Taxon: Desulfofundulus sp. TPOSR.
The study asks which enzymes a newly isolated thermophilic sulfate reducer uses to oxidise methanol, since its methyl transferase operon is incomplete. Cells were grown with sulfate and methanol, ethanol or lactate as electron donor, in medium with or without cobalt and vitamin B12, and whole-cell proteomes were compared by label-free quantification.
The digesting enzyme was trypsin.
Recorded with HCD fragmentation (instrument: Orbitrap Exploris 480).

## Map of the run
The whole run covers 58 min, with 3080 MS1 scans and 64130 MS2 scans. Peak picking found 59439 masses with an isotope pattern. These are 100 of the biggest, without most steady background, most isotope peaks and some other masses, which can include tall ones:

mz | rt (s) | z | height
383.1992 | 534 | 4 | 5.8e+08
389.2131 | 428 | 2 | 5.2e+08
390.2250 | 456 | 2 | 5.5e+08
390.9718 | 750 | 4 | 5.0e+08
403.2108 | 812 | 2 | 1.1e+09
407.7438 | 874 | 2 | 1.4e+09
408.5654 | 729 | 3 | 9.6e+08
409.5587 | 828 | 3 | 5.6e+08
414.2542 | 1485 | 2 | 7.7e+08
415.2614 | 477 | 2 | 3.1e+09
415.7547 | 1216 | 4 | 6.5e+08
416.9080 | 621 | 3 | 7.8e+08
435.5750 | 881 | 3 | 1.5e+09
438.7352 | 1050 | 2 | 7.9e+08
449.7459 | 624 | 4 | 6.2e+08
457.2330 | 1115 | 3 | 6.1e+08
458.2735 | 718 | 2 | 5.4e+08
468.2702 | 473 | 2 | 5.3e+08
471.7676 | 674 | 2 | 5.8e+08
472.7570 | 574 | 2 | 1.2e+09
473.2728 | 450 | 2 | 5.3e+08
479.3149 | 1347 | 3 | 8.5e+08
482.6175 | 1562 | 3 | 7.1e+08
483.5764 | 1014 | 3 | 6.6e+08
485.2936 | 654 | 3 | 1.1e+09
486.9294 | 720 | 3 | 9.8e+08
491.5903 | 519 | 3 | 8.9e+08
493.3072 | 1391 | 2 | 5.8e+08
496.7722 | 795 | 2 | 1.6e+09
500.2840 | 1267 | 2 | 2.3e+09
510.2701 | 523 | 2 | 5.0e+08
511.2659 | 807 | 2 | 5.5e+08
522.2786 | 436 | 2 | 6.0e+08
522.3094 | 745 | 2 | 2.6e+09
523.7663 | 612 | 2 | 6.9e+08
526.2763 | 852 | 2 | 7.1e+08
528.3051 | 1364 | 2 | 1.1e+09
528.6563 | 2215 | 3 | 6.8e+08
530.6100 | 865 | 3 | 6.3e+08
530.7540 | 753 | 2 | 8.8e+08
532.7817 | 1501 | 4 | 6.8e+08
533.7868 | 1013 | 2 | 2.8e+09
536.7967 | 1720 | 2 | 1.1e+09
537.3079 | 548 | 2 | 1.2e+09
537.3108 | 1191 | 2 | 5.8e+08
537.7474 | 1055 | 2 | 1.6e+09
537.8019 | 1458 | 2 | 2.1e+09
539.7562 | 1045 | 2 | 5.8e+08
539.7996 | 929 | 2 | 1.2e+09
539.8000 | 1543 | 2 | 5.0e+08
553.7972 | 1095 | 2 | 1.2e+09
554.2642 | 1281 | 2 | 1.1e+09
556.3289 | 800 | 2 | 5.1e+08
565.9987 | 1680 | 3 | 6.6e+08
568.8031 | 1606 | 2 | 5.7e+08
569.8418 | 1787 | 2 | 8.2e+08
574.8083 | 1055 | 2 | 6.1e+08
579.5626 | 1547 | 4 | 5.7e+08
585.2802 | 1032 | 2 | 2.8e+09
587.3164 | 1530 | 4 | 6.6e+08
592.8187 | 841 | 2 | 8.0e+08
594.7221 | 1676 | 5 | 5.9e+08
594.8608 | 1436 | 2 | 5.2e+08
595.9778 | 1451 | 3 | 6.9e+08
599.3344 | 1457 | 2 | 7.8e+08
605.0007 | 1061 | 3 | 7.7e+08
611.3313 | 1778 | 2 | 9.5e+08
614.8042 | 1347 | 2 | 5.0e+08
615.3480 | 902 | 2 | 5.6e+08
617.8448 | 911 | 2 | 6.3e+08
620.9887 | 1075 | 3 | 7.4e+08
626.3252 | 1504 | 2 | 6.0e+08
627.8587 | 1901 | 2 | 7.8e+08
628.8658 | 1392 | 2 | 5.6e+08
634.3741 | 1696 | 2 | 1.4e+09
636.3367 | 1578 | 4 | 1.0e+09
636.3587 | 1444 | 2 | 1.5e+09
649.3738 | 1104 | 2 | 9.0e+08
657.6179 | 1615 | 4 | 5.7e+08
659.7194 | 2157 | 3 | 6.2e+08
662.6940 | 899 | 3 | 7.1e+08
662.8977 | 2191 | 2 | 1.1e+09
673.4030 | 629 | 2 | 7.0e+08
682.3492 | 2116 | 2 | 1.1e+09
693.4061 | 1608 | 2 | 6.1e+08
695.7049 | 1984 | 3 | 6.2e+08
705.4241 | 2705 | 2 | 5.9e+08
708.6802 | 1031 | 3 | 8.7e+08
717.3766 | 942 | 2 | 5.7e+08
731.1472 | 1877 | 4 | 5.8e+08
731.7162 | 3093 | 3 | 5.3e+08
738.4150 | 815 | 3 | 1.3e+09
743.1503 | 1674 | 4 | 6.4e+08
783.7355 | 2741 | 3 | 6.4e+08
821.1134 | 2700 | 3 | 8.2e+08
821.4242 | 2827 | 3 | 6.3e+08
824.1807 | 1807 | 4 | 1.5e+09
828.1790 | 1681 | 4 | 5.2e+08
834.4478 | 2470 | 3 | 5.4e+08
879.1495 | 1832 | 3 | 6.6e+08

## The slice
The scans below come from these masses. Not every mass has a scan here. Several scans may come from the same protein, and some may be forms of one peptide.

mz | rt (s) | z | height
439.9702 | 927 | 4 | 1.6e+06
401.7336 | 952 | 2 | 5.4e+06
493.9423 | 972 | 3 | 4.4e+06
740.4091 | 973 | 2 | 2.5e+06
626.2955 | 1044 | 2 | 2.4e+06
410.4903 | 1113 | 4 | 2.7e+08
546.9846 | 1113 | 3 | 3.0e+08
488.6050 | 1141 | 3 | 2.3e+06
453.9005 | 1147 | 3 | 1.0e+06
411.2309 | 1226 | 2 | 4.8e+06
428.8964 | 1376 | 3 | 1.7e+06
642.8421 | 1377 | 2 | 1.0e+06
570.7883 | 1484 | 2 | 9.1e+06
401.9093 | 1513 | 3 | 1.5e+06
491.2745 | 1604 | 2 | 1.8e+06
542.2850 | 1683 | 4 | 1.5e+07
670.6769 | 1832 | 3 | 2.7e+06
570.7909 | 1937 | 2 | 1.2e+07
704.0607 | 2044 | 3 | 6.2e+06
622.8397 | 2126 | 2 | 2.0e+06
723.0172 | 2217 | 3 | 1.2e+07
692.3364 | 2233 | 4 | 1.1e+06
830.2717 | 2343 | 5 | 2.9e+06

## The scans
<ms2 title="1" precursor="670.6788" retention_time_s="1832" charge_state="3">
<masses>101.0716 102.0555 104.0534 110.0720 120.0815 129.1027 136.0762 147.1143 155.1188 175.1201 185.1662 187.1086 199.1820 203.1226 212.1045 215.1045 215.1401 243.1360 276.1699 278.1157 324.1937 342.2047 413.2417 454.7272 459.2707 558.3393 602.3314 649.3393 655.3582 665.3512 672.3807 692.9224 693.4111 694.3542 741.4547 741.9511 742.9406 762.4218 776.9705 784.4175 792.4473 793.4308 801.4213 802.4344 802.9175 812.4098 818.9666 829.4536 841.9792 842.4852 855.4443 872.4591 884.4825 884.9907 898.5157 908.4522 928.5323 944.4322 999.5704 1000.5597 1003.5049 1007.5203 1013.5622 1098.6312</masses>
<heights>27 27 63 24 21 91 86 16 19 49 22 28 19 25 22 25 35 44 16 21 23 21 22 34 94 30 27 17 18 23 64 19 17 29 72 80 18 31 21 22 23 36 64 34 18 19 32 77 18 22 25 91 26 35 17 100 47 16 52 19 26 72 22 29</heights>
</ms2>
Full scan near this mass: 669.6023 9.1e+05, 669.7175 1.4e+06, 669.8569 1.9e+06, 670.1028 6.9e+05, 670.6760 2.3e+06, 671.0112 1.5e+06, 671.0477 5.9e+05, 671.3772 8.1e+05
Candidates:
- LSHQEVVDVMAENVGNLR (0.99)
Annotated peaks: 101.0716 -> Q immonium, 102.0555 -> E immonium, 104.0534 -> M immonium, 110.0720 -> H immonium, 175.1201 -> y1, 413.2417 -> int(VVDV), 454.7272 -> b8²⁺, 459.2707 -> y4, 558.3393 -> y5, 655.3582 -> y6-NH3, 672.3807 -> y6, 694.3542 -> b6, 793.4308 -> b7, 801.4213 -> y7, 855.4443 -> y8-NH3, 872.4591 -> y8, 908.4522 -> b8, 1003.5049 -> y9, 1007.5203 -> b9

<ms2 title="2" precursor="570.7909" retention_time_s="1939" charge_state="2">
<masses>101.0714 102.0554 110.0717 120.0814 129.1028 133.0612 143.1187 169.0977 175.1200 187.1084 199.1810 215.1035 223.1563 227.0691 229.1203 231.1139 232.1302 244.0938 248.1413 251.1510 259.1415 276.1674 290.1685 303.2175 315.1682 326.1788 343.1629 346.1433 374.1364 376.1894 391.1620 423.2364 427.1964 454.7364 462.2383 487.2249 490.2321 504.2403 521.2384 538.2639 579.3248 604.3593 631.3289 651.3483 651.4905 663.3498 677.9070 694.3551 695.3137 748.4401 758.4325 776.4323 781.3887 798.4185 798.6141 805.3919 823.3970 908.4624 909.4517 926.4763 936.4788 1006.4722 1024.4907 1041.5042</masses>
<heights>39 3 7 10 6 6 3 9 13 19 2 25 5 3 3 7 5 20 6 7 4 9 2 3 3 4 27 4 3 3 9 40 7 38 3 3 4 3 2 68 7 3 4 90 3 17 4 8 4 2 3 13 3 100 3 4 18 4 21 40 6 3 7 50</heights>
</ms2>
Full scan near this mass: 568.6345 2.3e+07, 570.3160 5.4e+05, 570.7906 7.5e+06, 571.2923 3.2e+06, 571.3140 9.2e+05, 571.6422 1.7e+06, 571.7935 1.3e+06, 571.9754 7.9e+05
Candidates:
- VDQFLDFTR (0.99)
Annotated peaks: 101.0714 -> Q immonium, 120.0814 -> F immonium, 175.1200 -> y1, 187.1084 -> a2, 215.1035 -> b2, 229.1203 -> int(LD), 244.0938 -> int(DQ), 259.1415 -> y2-NH3, 276.1674 -> y2, 315.1682 -> a3, 326.1788 -> y5²⁺, 343.1629 -> b3, 376.1894 -> int(FLD), 391.1620 -> int(DQF), 423.2364 -> y3, 454.7364 -> y7-H2O²⁺, 462.2383 -> a4, 490.2321 -> b4, 521.2384 -> y4-NH3, 538.2639 -> y4, 651.3483 -> y5, 781.3887 -> y6-NH3, 798.4185 -> y6, 908.4624 -> y7-H2O, 909.4517 -> y7-NH3, 926.4763 -> y7, 1041.5042 -> y8

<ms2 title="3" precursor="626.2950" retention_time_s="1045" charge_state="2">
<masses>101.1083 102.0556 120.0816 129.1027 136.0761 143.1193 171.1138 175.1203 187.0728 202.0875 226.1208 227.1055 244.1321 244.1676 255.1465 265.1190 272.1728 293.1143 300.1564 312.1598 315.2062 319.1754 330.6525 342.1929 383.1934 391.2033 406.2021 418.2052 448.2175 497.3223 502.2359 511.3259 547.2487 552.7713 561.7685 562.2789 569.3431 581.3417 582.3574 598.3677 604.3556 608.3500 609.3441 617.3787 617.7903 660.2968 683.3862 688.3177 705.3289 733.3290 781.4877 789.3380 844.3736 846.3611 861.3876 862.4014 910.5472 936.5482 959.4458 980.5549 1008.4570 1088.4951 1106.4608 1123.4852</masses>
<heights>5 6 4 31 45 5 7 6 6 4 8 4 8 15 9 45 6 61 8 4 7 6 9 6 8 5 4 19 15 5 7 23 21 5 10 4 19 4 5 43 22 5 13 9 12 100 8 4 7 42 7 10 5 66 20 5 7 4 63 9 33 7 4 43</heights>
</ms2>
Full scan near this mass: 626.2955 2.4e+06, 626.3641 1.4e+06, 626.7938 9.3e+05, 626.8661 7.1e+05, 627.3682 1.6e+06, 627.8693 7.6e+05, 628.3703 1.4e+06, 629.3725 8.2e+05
Candidates:
- KDFQWEGGRE (0.99)
Annotated peaks: 101.1083 -> a1, 102.0556 -> E immonium, 120.0816 -> F immonium, 226.1208 -> b2-H2O, 227.1055 -> b2-NH3, 244.1321 -> b2, 391.2033 -> b3, 418.2052 -> y4, 502.2359 -> b4-NH3, 547.2487 -> y5, 552.7713 -> b9²⁺, 688.3177 -> b5-NH3, 733.3290 -> y6, 861.3876 -> y7, 1008.4570 -> y8, 1106.4608 -> y9-NH3, 1123.4852 -> y9
Probably co-isolated: YELGEPDESGR [z=2] - 175.1203 -> y1, 293.1143 -> b2, 319.1754 -> y3, 406.2021 -> b3, 448.2175 -> y4, 660.2968 -> y6, 789.3380 -> y7, 846.3611 -> y8, 959.4458 -> y9, 1088.4951 -> y10

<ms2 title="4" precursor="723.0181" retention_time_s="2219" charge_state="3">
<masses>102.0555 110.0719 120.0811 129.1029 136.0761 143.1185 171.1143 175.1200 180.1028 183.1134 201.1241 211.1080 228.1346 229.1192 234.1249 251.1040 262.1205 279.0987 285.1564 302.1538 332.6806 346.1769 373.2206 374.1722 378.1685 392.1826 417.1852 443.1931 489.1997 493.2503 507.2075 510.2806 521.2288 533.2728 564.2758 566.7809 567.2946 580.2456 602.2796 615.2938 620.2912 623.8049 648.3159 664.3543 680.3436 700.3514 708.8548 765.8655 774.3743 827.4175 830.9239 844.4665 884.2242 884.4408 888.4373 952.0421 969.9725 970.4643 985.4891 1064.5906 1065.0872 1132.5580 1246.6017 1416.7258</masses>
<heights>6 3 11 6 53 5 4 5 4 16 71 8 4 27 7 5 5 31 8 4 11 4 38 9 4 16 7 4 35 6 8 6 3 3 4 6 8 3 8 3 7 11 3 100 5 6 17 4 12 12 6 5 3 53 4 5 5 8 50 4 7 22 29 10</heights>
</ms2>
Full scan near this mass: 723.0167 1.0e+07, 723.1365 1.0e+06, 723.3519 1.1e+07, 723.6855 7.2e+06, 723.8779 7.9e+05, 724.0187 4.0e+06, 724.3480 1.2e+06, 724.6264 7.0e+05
Candidates:
- EVYDLMGINFTGYPGHPTR (0.99)
Annotated peaks: 102.0555 -> a1, 110.0719 -> H immonium, 120.0811 -> F immonium, 136.0761 -> Y immonium, 143.1185 -> int(GI-CO), 171.1143 -> int(GI), 175.1200 -> y1, 201.1241 -> a2, 211.1080 -> b2-H2O, 228.1346 -> int(IN), 229.1192 -> b2, 234.1249 -> int(NF-CO), 251.1040 -> int(YD-CO), 262.1205 -> int(NF), 279.0987 -> int(YD), 285.1564 -> int(GIN), 302.1538 -> int(LMG), 332.6806 -> y6²⁺, 373.2206 -> y3, 374.1722 -> b3-H2O, 378.1685 -> int(VYD), 392.1826 -> b3, 417.1852 -> int(DLMG), 489.1997 -> b4-H2O, 493.2503 -> y9²⁺, 507.2075 -> b4, 510.2806 -> y4, 566.7809 -> y10²⁺, 567.2946 -> y5, 602.2796 -> b5-H2O, 615.2938 -> y11-NH3²⁺, 620.2912 -> b5, 623.8049 -> y11²⁺, 664.3543 -> y6, 680.3436 -> y12²⁺, 700.3514 -> y13-NH3²⁺, 708.8548 -> y13²⁺, 765.8655 -> y14-NH3²⁺, 774.3743 -> y14²⁺, 827.4175 -> y7, 830.9239 -> y15²⁺, 884.4408 -> y8, 888.4373 -> y16²⁺, 969.9725 -> y17²⁺, 985.4891 -> y9, 1132.5580 -> y10, 1246.6017 -> y11, 1416.7258 -> y13

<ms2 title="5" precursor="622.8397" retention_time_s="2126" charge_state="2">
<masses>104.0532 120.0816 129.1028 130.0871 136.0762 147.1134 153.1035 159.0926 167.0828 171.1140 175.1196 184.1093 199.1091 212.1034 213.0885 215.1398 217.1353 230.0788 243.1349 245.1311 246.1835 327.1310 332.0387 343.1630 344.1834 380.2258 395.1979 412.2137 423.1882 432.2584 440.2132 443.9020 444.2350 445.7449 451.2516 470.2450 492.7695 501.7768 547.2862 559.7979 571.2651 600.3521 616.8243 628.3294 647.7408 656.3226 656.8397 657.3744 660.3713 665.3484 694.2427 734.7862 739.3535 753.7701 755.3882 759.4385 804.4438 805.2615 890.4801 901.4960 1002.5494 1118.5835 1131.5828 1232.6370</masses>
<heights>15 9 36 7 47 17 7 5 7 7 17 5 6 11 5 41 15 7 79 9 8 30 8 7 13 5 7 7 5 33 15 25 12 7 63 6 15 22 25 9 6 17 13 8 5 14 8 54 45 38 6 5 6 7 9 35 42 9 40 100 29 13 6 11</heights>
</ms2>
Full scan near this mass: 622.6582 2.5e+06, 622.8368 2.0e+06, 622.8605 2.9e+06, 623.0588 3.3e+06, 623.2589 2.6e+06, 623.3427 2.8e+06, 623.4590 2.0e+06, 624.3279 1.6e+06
Candidates:
- LETPFGPAWVK (0.99)
Annotated peaks: 120.0816 -> F immonium, 129.1028 -> y1-H2O, 130.0871 -> y1-NH3, 147.1134 -> y1, 159.0926 -> W immonium, 171.1140 -> int(TP-CO), 199.1091 -> int(TP), 215.1398 -> a2, 217.1353 -> int(PF-CO), 243.1349 -> b2, 245.1311 -> int(PF), 246.1835 -> y2, 344.1834 -> b3, 432.2584 -> y3, 451.2516 -> y8²⁺, 470.2450 -> int(PFGPA), 492.7695 -> y9-H2O²⁺, 501.7768 -> y9²⁺, 600.3521 -> y5, 656.3226 -> int(PFGPAW), 657.3744 -> y6, 804.4438 -> y7, 901.4960 -> y8, 1002.5494 -> y9, 1131.5828 -> y10

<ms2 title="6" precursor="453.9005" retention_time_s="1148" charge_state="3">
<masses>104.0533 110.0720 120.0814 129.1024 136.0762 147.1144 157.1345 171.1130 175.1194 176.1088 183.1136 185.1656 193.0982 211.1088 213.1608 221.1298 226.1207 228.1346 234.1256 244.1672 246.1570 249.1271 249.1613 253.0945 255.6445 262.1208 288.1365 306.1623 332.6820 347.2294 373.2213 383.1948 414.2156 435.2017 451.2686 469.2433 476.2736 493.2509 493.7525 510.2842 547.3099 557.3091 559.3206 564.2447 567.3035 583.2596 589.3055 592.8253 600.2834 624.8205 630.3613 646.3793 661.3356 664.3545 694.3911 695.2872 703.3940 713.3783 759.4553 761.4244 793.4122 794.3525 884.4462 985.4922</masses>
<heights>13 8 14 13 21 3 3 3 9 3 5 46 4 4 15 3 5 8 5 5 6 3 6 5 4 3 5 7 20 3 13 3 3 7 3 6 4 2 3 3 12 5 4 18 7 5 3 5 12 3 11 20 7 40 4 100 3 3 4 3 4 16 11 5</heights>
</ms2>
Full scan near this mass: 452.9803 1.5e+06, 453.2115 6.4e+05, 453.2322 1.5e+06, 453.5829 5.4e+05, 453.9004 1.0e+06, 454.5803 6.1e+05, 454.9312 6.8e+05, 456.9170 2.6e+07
Against scan 4, the neutral mass is about 807.35 Da lighter. The peaks in common include scan 4's y3, y4, y5, y6, y6²⁺, y8, y9 and y9²⁺.
Candidates:
- INFTGYPGHPTR (0.99)
Annotated peaks: 110.0720 -> H immonium, 120.0814 -> F immonium, 136.0762 -> Y immonium, 175.1194 -> y1, 211.1088 -> b2-NH3, 228.1346 -> b2, 255.6445 -> y4²⁺, 332.6820 -> y6²⁺, 373.2213 -> y3, 414.2156 -> y7²⁺, 493.2509 -> y9²⁺, 493.7525 -> y9²⁺+i, 510.2842 -> y4, 567.3035 -> y5, 664.3545 -> y6, 884.4462 -> y8, 985.4922 -> y9

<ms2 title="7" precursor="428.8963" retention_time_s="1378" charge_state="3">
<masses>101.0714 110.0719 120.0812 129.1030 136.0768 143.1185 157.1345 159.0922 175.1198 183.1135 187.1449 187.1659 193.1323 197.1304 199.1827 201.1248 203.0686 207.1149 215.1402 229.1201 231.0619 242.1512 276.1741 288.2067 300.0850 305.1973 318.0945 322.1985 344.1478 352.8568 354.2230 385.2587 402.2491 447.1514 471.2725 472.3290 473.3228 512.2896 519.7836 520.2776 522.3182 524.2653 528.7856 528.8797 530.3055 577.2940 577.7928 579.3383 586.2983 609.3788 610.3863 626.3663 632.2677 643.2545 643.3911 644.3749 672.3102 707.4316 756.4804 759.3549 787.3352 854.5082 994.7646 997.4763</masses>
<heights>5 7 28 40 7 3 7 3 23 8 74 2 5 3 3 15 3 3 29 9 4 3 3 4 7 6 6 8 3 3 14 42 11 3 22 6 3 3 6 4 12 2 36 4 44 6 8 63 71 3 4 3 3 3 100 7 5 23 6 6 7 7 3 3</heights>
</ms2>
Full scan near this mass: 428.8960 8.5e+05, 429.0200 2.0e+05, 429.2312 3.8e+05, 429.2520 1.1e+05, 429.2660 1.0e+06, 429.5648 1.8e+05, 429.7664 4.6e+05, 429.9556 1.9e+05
Candidates:
- LDDSFKGHPLR (0.99)
Annotated peaks: 110.0719 -> H immonium, 120.0812 -> F immonium, 175.1198 -> y1, 193.1323 -> y3²⁺, 201.1248 -> a2, 203.0686 -> int(DS), 229.1201 -> b2, 231.0619 -> int(DD), 276.1741 -> int(FK), 288.2067 -> y2, 300.0850 -> int(DDS-H2O), 318.0945 -> int(DDS), 344.1478 -> b3, 354.2230 -> y6²⁺, 385.2587 -> y3, 471.2725 -> y8²⁺, 519.7836 -> y9-H2O²⁺, 520.2776 -> y9-NH3²⁺, 522.3182 -> y4, 528.7856 -> y9²⁺, 577.2940 -> y10-H2O²⁺, 577.7928 -> y10-NH3²⁺, 579.3383 -> y5, 586.2983 -> y10²⁺, 707.4316 -> y6, 854.5082 -> y7, 997.4763 -> b9

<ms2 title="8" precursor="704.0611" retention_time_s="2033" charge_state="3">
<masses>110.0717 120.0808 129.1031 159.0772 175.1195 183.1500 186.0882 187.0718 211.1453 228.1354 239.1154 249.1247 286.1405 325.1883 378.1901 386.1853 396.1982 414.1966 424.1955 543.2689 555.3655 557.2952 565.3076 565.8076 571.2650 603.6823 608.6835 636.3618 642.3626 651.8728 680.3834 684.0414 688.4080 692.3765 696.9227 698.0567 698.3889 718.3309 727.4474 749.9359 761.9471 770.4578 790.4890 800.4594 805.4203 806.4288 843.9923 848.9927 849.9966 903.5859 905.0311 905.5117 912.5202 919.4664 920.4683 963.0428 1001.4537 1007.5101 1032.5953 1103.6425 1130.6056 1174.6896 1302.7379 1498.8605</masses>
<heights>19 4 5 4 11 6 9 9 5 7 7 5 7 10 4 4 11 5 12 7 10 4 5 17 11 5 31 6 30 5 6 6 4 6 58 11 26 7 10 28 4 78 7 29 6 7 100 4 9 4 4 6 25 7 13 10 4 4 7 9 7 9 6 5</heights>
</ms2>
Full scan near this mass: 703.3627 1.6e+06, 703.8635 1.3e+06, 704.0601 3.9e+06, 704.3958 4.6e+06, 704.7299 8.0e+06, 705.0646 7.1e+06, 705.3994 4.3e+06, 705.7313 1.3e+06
Candidates:
- ANTHFFPGEILRPLTQIR (0.90)
Annotated peaks: 110.0717 -> H immonium, 120.0808 -> F immonium, 175.1195 -> y1, 183.1500 -> int(PL-CO), 186.0882 -> b2, 211.1453 -> int(PL), 239.1154 -> int(TH), 386.1853 -> int(THF), 396.1982 -> a4, 424.1955 -> b4, 543.2689 -> a5, 555.3655 -> y9²⁺, 571.2650 -> b5, 608.6835 -> y15³⁺, 642.3626 -> y16³⁺, 680.3834 -> y17³⁺, 688.4080 -> y12-NH3²⁺, 696.9227 -> y12²⁺, 698.0567 -> prec-H2O³⁺, 698.3889 -> prec-NH3³⁺, 718.3309 -> b6, 727.4474 -> y6, 761.9471 -> y13-NH3²⁺, 770.4578 -> y13²⁺, 843.9923 -> y14²⁺, 912.5202 -> y15²⁺, 963.0428 -> y16²⁺, 1001.4537 -> b9
Probably co-isolated: DAVQVTPVQAAEISSVLTKR [z=3] - 187.0718 -> b2, 286.1405 -> b3, 1103.6425 -> y10, 1174.6896 -> y11, 1302.7379 -> y12, 1498.8605 -> y14

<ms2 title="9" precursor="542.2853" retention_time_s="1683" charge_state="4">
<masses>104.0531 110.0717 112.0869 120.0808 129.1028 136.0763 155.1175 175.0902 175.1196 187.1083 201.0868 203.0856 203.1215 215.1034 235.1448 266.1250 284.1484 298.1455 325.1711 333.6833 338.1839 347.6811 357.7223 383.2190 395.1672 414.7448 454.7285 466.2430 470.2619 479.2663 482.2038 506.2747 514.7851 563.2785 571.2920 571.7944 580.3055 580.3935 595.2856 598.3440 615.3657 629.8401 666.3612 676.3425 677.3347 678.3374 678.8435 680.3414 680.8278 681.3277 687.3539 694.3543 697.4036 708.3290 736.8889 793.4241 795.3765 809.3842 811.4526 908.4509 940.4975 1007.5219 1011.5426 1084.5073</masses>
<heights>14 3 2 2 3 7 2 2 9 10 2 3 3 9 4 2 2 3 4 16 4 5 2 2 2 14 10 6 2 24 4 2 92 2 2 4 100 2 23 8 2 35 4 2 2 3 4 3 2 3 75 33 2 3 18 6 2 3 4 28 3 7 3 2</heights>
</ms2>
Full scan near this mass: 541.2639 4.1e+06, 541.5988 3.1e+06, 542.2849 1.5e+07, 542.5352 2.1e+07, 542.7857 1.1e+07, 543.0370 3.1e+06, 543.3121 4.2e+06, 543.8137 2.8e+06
Compared with scan 1, this peptide measures about 156.10 Da heavier. Shared peaks include that scan's b6, b7, b8, b8²⁺, b9 and y1. Moved by the same mass: that scan's y4 to 615.3657 (y5 here).
Candidates:
- LSHQEVVDVMAENVGNLRR (0.99)
Annotated peaks: 104.0531 -> M immonium, 110.0717 -> H immonium, 112.0869 -> R-NH3 immonium, 175.0902 -> int(MA-CO), 175.1196 -> y1, 187.1083 -> int(VD-CO), 201.0868 -> int(AE), 203.0856 -> int(MA), 215.1034 -> int(VD), 266.1250 -> int(HQ), 298.1455 -> b5²⁺, 338.1839 -> b3, 347.6811 -> b6²⁺, 357.7223 -> y6²⁺, 395.1672 -> int(HQE), 414.7448 -> y7²⁺, 454.7285 -> b8²⁺, 466.2430 -> b4, 470.2619 -> y8-H2O²⁺, 479.2663 -> y8²⁺, 482.2038 -> int(SHQE), 506.2747 -> y9-NH3²⁺, 514.7851 -> y9²⁺, 571.7944 -> y10-NH3²⁺, 580.3055 -> y10²⁺, 595.2856 -> b5, 598.3440 -> y5-NH3, 615.3657 -> y5, 629.8401 -> y11²⁺, 666.3612 -> a6, 676.3425 -> b6-H2O, 678.8435 -> y12-NH3²⁺, 687.3539 -> y12²⁺, 694.3543 -> b6, 736.8889 -> y13²⁺, 793.4241 -> b7, 811.4526 -> y7-NH3, 908.4509 -> b8, 940.4975 -> y8-NH3, 1007.5219 -> b9, 1011.5426 -> y9-NH3

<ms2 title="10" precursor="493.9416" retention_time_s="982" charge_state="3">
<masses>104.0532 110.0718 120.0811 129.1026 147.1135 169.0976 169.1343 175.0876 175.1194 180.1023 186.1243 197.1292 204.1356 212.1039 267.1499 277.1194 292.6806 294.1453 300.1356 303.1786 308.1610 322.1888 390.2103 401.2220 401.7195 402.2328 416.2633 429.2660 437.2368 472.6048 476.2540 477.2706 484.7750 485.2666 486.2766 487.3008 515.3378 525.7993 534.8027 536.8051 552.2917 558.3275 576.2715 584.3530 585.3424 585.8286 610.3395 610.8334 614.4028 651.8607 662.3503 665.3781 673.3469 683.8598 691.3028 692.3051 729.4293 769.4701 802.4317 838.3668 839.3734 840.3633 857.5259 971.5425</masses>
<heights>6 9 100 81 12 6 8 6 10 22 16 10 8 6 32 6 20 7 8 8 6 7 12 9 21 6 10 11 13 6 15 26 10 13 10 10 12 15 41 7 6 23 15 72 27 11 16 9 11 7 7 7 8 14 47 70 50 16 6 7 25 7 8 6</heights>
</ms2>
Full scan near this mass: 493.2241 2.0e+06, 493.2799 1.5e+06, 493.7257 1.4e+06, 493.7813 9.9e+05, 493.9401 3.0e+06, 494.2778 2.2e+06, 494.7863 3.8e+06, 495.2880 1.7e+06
Candidates:
- IM(ox)FGLTKDPEKGK (0.90)
Annotated peaks: 104.0532 -> M immonium, 120.0811 -> F immonium, 129.1026 -> y1-H2O, 147.1135 -> y1, 186.1243 -> y2-H2O, 197.1292 -> b2-CH4SO, 204.1356 -> y2, 401.2220 -> b4-CH4SO, 472.6048 -> prec-CH4SO³⁺, 536.8051 -> y10²⁺, 558.3275 -> y5, 610.3395 -> y11²⁺, 651.8607 -> y12-CH4SO²⁺, 673.3469 -> y6, 683.8598 -> y12²⁺
Probably co-isolated: FFDADSQR [z=2] - 175.1194 -> y1, 303.1786 -> y2, 390.2103 -> y3, 576.2715 -> y5, 691.3028 -> y6, 838.3668 -> y7

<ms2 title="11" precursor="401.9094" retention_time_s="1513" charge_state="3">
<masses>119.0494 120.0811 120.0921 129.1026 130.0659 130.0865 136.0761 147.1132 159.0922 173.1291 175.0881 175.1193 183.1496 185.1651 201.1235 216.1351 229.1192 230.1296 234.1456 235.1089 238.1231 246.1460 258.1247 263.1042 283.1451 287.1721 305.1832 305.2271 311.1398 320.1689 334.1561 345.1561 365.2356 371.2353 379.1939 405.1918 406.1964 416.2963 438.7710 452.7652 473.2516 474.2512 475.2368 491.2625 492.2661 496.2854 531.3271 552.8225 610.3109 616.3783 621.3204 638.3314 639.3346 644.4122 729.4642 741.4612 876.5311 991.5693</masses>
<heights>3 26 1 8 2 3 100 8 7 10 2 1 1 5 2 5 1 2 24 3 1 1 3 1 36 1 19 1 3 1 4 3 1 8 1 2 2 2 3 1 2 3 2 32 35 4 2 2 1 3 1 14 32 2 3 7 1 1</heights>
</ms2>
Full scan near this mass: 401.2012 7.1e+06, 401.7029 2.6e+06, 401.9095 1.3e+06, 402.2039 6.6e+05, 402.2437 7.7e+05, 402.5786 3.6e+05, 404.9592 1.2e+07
Candidates:
- VIDFLNKNLK (0.90)
Annotated peaks: 120.0811 -> F immonium, 129.1026 -> y1-H2O, 130.0865 -> y1-NH3, 147.1132 -> y1, 185.1651 -> a2, 365.2356 -> y6²⁺, 438.7710 -> y7²⁺, 496.2854 -> y8²⁺, 552.8225 -> y9²⁺, 616.3783 -> y5, 729.4642 -> y6, 876.5311 -> y7, 991.5693 -> y8

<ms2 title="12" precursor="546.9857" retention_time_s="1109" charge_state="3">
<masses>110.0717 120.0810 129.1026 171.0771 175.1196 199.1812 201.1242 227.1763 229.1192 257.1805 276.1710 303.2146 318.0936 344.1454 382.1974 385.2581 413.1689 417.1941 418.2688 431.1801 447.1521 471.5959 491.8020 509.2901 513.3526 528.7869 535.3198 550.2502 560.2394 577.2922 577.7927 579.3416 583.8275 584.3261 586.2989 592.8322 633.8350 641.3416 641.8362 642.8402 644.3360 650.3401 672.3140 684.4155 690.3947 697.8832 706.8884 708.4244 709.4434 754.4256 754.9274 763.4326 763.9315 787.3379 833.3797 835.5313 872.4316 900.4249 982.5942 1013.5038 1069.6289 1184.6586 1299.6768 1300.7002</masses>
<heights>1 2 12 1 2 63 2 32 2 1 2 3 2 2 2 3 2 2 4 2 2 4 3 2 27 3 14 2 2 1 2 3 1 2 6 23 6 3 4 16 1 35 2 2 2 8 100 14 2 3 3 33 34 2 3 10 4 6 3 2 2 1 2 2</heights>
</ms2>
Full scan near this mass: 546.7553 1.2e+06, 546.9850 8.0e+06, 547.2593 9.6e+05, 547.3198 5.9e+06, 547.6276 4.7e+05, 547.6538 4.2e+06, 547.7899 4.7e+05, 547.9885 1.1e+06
Candidates:
- ILLDDSFKGHPLRK (0.99)
Annotated peaks: 110.0717 -> H immonium, 120.0810 -> F immonium, 129.1026 -> y1-H2O, 199.1812 -> a2, 201.1242 -> int(LD-CO), 227.1763 -> b2, 229.1192 -> int(LD), 257.1805 -> y4²⁺, 276.1710 -> int(FK), 303.2146 -> y2, 318.0936 -> int(DDS), 344.1454 -> int(LDD), 418.2688 -> y7²⁺, 431.1801 -> int(LDDS), 471.5959 -> y12³⁺, 491.8020 -> y8²⁺, 509.2901 -> y13³⁺, 513.3526 -> y4, 535.3198 -> y9²⁺, 583.8275 -> y10-H2O²⁺, 592.8322 -> y10²⁺, 641.3416 -> y11-H2O²⁺, 641.8362 -> y11-NH3²⁺, 650.3401 -> y11²⁺, 697.8832 -> y12-H2O²⁺, 706.8884 -> y12²⁺, 754.4256 -> y13-H2O²⁺, 754.9274 -> y13-H2O²⁺+i, 763.4326 -> y13²⁺, 763.9315 -> y13²⁺+i, 835.5313 -> y7, 982.5942 -> y8, 1069.6289 -> y9, 1184.6586 -> y10, 1299.6768 -> y11

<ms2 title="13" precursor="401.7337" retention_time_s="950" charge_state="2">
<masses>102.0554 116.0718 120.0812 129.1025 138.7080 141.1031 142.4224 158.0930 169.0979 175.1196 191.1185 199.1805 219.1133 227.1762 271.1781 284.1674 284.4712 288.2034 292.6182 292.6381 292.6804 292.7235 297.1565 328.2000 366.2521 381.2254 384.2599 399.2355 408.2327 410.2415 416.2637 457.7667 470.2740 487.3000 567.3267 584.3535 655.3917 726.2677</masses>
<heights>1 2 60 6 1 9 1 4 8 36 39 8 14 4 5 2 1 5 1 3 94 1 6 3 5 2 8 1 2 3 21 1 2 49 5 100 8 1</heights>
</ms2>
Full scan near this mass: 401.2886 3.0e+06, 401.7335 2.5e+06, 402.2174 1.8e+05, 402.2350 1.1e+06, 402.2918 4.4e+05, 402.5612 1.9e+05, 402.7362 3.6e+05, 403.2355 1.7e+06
Candidates:
- FAPAQIR (0.99)
Annotated peaks: 120.0812 -> F immonium, 141.1031 -> int(AP-CO), 158.0930 -> y1-NH3, 169.0979 -> int(AP), 175.1196 -> y1, 191.1185 -> a2, 219.1133 -> b2, 271.1781 -> y2-NH3, 284.1674 -> y5-NH3²⁺, 288.2034 -> y2, 292.6804 -> y5²⁺, 297.1565 -> int(PAQ), 328.2000 -> y6²⁺, 399.2355 -> y3-NH3, 410.2415 -> int(PAQI), 416.2637 -> y3, 470.2740 -> y4-NH3, 487.3000 -> y4, 567.3267 -> y5-NH3, 584.3535 -> y5, 655.3917 -> y6

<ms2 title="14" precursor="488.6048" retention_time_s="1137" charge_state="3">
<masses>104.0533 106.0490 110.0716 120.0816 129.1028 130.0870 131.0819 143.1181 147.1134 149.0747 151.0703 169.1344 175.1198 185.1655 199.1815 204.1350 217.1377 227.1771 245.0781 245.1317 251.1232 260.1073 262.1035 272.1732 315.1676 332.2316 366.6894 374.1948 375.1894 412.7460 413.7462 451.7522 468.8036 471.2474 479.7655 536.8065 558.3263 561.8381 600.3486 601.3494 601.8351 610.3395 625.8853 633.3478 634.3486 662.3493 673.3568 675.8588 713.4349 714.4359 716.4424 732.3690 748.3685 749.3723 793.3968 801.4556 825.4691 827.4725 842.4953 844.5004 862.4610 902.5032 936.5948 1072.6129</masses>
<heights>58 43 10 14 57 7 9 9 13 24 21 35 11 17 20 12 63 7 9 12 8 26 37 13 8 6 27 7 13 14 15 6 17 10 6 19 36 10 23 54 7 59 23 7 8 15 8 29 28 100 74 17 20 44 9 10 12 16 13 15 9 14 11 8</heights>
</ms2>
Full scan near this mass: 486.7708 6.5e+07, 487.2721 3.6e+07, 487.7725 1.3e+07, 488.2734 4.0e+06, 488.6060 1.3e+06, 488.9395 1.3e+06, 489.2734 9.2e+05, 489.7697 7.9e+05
Compared with scan 10, the neutral mass is about 16.01 Da lighter. The peaks in common include that scan's y1, y2, y5, y6, y10²⁺ and y11²⁺. Moved by the same mass, divided by the ion's charge: scan 10's y12²⁺ to 675.8588.
Candidates:
- IMFGLTKDPEKGK (0.99)
Annotated peaks: 104.0533 -> M immonium, 120.0816 -> F immonium, 129.1028 -> y1-H2O, 130.0870 -> y1-NH3, 147.1134 -> y1, 204.1350 -> y2, 217.1377 -> a2, 245.1317 -> b2, 315.1676 -> int(EKG), 332.2316 -> y3, 374.1948 -> b3-H2O, 451.7522 -> y8²⁺, 536.8065 -> y10²⁺, 558.3263 -> y5, 601.8351 -> y11-NH3²⁺, 610.3395 -> y11²⁺, 673.3568 -> y6, 675.8588 -> y12²⁺, 801.4556 -> y7, 902.5032 -> y8, 1072.6129 -> y10

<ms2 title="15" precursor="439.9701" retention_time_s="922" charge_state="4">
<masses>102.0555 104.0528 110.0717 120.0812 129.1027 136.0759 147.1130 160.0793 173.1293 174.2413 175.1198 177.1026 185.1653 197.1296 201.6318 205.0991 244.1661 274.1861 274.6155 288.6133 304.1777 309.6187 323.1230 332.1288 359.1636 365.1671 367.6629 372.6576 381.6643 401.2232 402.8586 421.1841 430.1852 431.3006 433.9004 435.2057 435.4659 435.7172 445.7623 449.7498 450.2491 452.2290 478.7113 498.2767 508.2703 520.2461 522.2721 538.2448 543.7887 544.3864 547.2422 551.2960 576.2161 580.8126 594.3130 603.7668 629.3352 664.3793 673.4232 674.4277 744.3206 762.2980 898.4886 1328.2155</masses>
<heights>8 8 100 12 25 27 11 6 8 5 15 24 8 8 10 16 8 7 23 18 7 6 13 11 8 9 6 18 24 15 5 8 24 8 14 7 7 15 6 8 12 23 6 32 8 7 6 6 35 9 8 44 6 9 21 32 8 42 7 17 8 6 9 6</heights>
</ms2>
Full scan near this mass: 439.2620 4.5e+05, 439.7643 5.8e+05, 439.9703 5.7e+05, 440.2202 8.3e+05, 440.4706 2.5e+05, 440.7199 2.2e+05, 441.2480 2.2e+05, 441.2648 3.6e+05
Candidates:
- HGEDHSVPPHLVNYR (0.99)
Annotated peaks: 102.0555 -> E immonium, 110.0717 -> H immonium, 136.0759 -> Y immonium, 175.1198 -> y1, 197.1296 -> int(VP), 288.6133 -> b5²⁺, 323.1230 -> b6-H2O²⁺, 332.1288 -> b6²⁺, 365.1671 -> b10³⁺, 372.6576 -> b7-H2O²⁺, 381.6643 -> b7²⁺, 401.2232 -> y6²⁺, 402.8586 -> b11³⁺, 421.1841 -> b8-H2O²⁺, 430.1852 -> b8²⁺, 435.2057 -> y3-NH3, 435.4659 -> prec-H2O⁴⁺, 435.7172 -> prec-NH3⁴⁺, 449.7498 -> y7²⁺, 452.2290 -> y3, 478.7113 -> b9²⁺, 498.2767 -> y8²⁺, 538.2448 -> b10-H2O²⁺, 547.2422 -> b10²⁺, 551.2960 -> y4, 576.2161 -> b5, 664.3793 -> y5, 898.4886 -> y7

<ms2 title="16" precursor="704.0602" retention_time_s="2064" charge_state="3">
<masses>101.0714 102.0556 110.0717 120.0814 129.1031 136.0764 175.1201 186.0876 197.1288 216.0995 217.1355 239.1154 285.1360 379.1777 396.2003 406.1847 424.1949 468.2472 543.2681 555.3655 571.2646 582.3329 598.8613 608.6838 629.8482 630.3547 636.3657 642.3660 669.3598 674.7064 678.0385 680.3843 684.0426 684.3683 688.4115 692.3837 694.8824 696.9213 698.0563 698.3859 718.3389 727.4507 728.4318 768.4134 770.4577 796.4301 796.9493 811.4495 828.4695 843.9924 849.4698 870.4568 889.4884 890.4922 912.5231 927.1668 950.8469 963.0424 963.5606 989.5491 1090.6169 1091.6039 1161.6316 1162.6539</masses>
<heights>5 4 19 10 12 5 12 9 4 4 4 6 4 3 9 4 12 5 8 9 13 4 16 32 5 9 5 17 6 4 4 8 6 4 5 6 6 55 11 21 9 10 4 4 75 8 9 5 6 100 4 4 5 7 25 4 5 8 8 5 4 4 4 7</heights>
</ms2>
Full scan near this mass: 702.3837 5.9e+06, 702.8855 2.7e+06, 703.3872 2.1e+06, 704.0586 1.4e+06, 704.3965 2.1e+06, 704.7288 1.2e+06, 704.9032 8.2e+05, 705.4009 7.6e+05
The same precursor as scan 8. Recurring here: that scan's y12²⁺, y13²⁺, y14²⁺, y15²⁺, y15³⁺, y16²⁺, y16³⁺ and y17³⁺.
Candidates:
- ANTHFFPGEILRPLTQIR (0.90)
Annotated peaks: 101.0714 -> Q immonium, 102.0556 -> E immonium, 110.0717 -> H immonium, 120.0814 -> F immonium, 175.1201 -> y1, 186.0876 -> b2, 216.0995 -> int(NT), 239.1154 -> int(TH), 285.1360 -> int(HF), 396.2003 -> a4, 406.1847 -> b4-H2O, 424.1949 -> b4, 543.2681 -> a5, 555.3655 -> y9²⁺, 571.2646 -> b5, 608.6838 -> y15³⁺, 642.3660 -> y16³⁺, 680.3843 -> y17³⁺, 688.4115 -> y12-NH3²⁺, 696.9213 -> y12²⁺, 698.0563 -> prec-H2O³⁺, 698.3859 -> prec-NH3³⁺, 718.3389 -> b6, 727.4507 -> y6, 770.4577 -> y13²⁺, 843.9924 -> y14²⁺, 912.5231 -> y15²⁺, 963.0424 -> y16²⁺

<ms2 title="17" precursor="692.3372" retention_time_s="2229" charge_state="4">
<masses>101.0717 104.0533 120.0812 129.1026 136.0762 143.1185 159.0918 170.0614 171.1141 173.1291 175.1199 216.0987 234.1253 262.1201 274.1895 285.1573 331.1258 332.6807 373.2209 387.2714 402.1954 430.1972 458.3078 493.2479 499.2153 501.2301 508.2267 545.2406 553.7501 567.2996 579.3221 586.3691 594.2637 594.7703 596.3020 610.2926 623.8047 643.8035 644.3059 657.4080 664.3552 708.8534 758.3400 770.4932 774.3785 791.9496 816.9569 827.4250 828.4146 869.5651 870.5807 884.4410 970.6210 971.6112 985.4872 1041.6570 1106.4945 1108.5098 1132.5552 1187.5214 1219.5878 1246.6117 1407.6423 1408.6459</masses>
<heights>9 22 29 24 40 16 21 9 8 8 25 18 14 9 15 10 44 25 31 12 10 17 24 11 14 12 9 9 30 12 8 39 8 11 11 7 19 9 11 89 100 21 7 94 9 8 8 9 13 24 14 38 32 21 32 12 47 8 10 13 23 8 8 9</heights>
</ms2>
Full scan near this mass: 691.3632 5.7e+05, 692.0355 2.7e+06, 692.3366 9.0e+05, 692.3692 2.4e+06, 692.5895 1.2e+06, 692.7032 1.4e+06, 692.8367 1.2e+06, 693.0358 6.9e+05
Compared with scan 4, this peptide measures about 599.29 Da heavier. The peaks in common include that scan's y8, y9, y9²⁺, y10, y11, y11²⁺, y13²⁺ and y14²⁺. Moved by the same mass: that scan's b4 to 1106.4945 (b8 here), b5 to 1219.5878 (b9 here).
Candidates:
- WQEREVYDLMGINFTGYPGHPTR (0.99)
Annotated peaks: 101.0717 -> Q immonium, 104.0533 -> M immonium, 120.0812 -> F immonium, 136.0762 -> Y immonium, 143.1185 -> int(GI-CO), 159.0918 -> W immonium, 171.1141 -> int(GI), 175.1199 -> y1, 234.1253 -> int(NF-CO), 262.1201 -> int(NF), 285.1573 -> int(GIN), 332.6807 -> y6²⁺, 373.2209 -> y3, 493.2479 -> y9²⁺, 545.2406 -> b8-NH3²⁺, 553.7501 -> b8²⁺, 567.2996 -> y5, 610.2926 -> b9²⁺, 623.8047 -> y11²⁺, 664.3552 -> y6, 708.8534 -> y13²⁺, 774.3785 -> y14²⁺, 827.4250 -> y7, 884.4410 -> y8, 985.4872 -> y9, 1106.4945 -> b8, 1132.5552 -> y10, 1219.5878 -> b9, 1246.6117 -> y11, 1407.6423 -> b11, 1408.6459 -> b11+i
Probably co-isolated: TNDVAGDGTTTATVLAQAIVR [z=3] - 216.0987 -> b2, 274.1895 -> y2, 331.1258 -> b3, 387.2714 -> y3, 430.1972 -> b4, 458.3078 -> y4, 501.2301 -> b5, 586.3691 -> y5, 657.4080 -> y6, 770.4932 -> y7, 869.5651 -> y8

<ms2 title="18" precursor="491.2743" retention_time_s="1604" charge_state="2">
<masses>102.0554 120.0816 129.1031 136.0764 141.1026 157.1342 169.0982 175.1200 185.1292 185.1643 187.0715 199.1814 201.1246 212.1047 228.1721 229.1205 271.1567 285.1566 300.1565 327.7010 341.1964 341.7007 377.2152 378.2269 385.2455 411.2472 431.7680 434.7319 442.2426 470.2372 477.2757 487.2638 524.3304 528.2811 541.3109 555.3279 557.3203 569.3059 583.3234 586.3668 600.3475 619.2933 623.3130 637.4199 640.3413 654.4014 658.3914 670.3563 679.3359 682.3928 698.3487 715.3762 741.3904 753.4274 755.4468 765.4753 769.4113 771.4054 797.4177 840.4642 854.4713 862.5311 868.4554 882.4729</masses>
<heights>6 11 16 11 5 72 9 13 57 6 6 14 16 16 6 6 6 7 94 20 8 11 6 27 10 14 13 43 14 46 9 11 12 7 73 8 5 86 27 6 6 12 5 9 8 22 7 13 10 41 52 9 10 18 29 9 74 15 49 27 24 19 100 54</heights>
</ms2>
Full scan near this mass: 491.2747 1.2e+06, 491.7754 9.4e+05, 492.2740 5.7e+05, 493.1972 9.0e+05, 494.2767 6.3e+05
Candidates:
- LADLLDGHK (0.98)
Annotated peaks: 129.1031 -> y1-H2O, 157.1342 -> a2, 185.1292 -> b2, 285.1566 -> y5²⁺, 300.1565 -> b3, 341.1964 -> y3, 341.7007 -> y6²⁺, 434.7319 -> y8²⁺, 569.3059 -> y5, 682.3928 -> y6, 797.4177 -> y7, 868.4554 -> y8

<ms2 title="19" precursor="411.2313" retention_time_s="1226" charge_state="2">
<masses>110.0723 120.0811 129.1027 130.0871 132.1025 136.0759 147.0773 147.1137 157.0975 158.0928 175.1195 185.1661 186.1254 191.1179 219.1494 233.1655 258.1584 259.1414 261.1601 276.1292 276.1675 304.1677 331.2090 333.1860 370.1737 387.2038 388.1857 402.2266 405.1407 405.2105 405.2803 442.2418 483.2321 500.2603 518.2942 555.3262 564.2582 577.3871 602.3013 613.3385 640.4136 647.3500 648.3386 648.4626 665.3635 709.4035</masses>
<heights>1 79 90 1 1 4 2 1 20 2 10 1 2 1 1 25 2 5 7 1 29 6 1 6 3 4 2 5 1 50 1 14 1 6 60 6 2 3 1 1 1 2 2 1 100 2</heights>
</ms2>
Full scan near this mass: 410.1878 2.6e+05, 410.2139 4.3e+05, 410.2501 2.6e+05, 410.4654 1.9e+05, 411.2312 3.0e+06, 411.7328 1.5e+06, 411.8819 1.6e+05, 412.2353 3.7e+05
Candidates:
- GVFLETR (0.98)
Annotated peaks: 120.0811 -> F immonium, 129.1027 -> a2, 157.0975 -> b2, 158.0928 -> y1-NH3, 175.1195 -> y1, 233.1655 -> int(FL-CO), 258.1584 -> y2-H2O, 259.1414 -> y2-NH3, 261.1601 -> int(FL), 276.1675 -> y2, 304.1677 -> b3, 333.1860 -> y5²⁺, 387.2038 -> y3-H2O, 388.1857 -> y3-NH3, 402.2266 -> prec-H2O²⁺, 405.2105 -> y3, 518.2942 -> y4, 648.3386 -> y5-NH3, 665.3635 -> y5

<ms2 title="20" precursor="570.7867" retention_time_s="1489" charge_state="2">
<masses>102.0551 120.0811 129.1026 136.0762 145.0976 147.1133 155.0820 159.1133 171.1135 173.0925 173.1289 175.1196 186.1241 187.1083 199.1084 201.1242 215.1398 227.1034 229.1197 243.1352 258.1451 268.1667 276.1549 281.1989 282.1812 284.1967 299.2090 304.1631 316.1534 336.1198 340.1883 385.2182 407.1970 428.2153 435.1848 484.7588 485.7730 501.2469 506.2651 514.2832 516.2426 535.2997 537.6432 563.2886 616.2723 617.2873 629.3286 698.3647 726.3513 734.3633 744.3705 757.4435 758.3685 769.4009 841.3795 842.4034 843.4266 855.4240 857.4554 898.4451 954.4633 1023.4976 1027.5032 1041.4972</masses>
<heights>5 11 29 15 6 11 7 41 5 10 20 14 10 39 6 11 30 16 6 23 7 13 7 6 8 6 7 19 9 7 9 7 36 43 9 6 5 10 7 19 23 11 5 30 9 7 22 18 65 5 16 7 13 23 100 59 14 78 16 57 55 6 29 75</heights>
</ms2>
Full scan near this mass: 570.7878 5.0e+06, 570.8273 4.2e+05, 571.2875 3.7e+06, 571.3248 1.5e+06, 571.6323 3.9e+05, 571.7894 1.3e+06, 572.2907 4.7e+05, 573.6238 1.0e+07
Candidates:
- VSIDYGVMEK (0.99)
Annotated peaks: 102.0551 -> E immonium, 129.1026 -> y1-H2O, 136.0762 -> Y immonium, 147.1133 -> y1, 159.1133 -> a2, 187.1083 -> b2, 258.1451 -> y2-H2O, 276.1549 -> y2, 282.1812 -> b3-H2O, 316.1534 -> int(SID), 336.1198 -> int(DYG), 407.1970 -> y3, 506.2651 -> y4, 563.2886 -> y5, 726.3513 -> y6, 841.3795 -> y7, 954.4633 -> y8, 1041.4972 -> y9
Probably co-isolated: IEEAYNFVR [z=2] - 175.1196 -> y1, 243.1352 -> b2, 535.2997 -> y4, 698.3647 -> y5, 769.4009 -> y6, 898.4451 -> y7

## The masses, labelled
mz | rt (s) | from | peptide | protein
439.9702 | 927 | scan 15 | HGEDHSVPPHLVNYR | Probable 6-oxopurine nucleoside phosphorylase (A0A1M6EJX7)
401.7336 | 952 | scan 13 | FAPAQIR | Agmatinase (A0A1M6L4I3)
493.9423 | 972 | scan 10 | IM(ox)FGLTKDPEKGK | DUF4264 domain-containing protein (A0A1M6DG56)
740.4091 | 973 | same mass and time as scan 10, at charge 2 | IM(ox)FGLTKDPEKGK | DUF4264 domain-containing protein (A0A1M6DG56)
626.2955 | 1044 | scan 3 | KDFQWEGGRE | NADH-quinone oxidoreductase subunit C (A0A1M6KVJ9)
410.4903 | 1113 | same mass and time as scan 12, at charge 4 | ILLDDSFKGHPLRK | NADH-quinone oxidoreductase subunit C (A0A1M6KVJ9)
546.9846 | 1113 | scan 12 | ILLDDSFKGHPLRK | NADH-quinone oxidoreductase subunit C (A0A1M6KVJ9)
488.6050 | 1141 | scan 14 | IMFGLTKDPEKGK | DUF4264 domain-containing protein (A0A1M6DG56)
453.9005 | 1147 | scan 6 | INFTGYPGHPTR | NADH-quinone oxidoreductase subunit C (A0A1M6KVJ9)
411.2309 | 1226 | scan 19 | GVFLETR | NTP transferase domain-containing protein (A0A6N7IWE3)
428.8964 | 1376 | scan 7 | LDDSFKGHPLR | NADH-quinone oxidoreductase subunit C (A0A1M6KVJ9)
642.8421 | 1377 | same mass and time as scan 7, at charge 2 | LDDSFKGHPLR | NADH-quinone oxidoreductase subunit C (A0A1M6KVJ9)
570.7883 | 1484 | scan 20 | VSIDYGVMEK | NTP transferase domain-containing protein (A0A6N7IWE3)
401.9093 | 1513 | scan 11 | VIDFLNKNLK | DUF4264 domain-containing protein (A0A1M6DG56)
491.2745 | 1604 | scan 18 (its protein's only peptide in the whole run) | LADLLDGHK | AMP-binding enzyme C-terminal domain-containing protein (A0A6N7ITQ7) (rests on one peptide)
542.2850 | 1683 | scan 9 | LSHQEVVDVMAENVGNLRR | Probable 6-oxopurine nucleoside phosphorylase (A0A1M6EJX7)
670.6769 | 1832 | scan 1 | LSHQEVVDVMAENVGNLR | Probable 6-oxopurine nucleoside phosphorylase (A0A1M6EJX7)
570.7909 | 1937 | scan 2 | VDQFLDFTR | Probable 6-oxopurine nucleoside phosphorylase (A0A1M6EJX7)
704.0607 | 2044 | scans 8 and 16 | ANTHFFPGEILRPLTQIR | Agmatinase (A0A1M6L4I3)
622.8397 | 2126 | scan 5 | LETPFGPAWVK | Probable 6-oxopurine nucleoside phosphorylase (A0A1M6EJX7)
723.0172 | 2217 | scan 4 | EVYDLMGINFTGYPGHPTR | NADH-quinone oxidoreductase subunit C (A0A1M6KVJ9)
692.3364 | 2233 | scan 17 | WQEREVYDLMGINFTGYPGHPTR | NADH-quinone oxidoreductase subunit C (A0A1M6KVJ9)
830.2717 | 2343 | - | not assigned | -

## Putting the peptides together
- Scans 1, 2, 5, 9 and 15: 5 peptides of Probable 6-oxopurine nucleoside phosphorylase (SAMN02745219_01221, A0A1M6EJX7, Desulfofundulus thermosubterraneus). These scans cover residues 26-36, 51-65, 100-108 and 214-232 of its 260 residues.
- Scans 3, 4, 6, 7, 12 and 17: 6 peptides of NADH-quinone oxidoreductase subunit C (SAMN02745219_02981, A0A1M6KVJ9, Desulfofundulus thermosubterraneus). These scans cover residues 107-152 of its 152 residues.
- Scans 8, 13 and 16: 2 peptides of Agmatinase (SAMN02745219_03049, A0A1M6L4I3, Desulfofundulus thermosubterraneus). These scans cover residues 43-49 and 185-202 of its 289 residues.
- Scans 10, 11 and 14: 2 peptides of DUF4264 domain-containing protein (SAMN02745219_00904, A0A1M6DG56, Desulfofundulus thermosubterraneus). These scans cover residues 25-34 and 38-50 of its 58 residues.
- Scans 19 and 20: 2 peptides of NTP transferase domain-containing protein (GFC01_14660, A0A6N7IWE3, Desulfofundulus thermobenzoicus). These scans cover residues 307-316 and 355-361 of its 416 residues.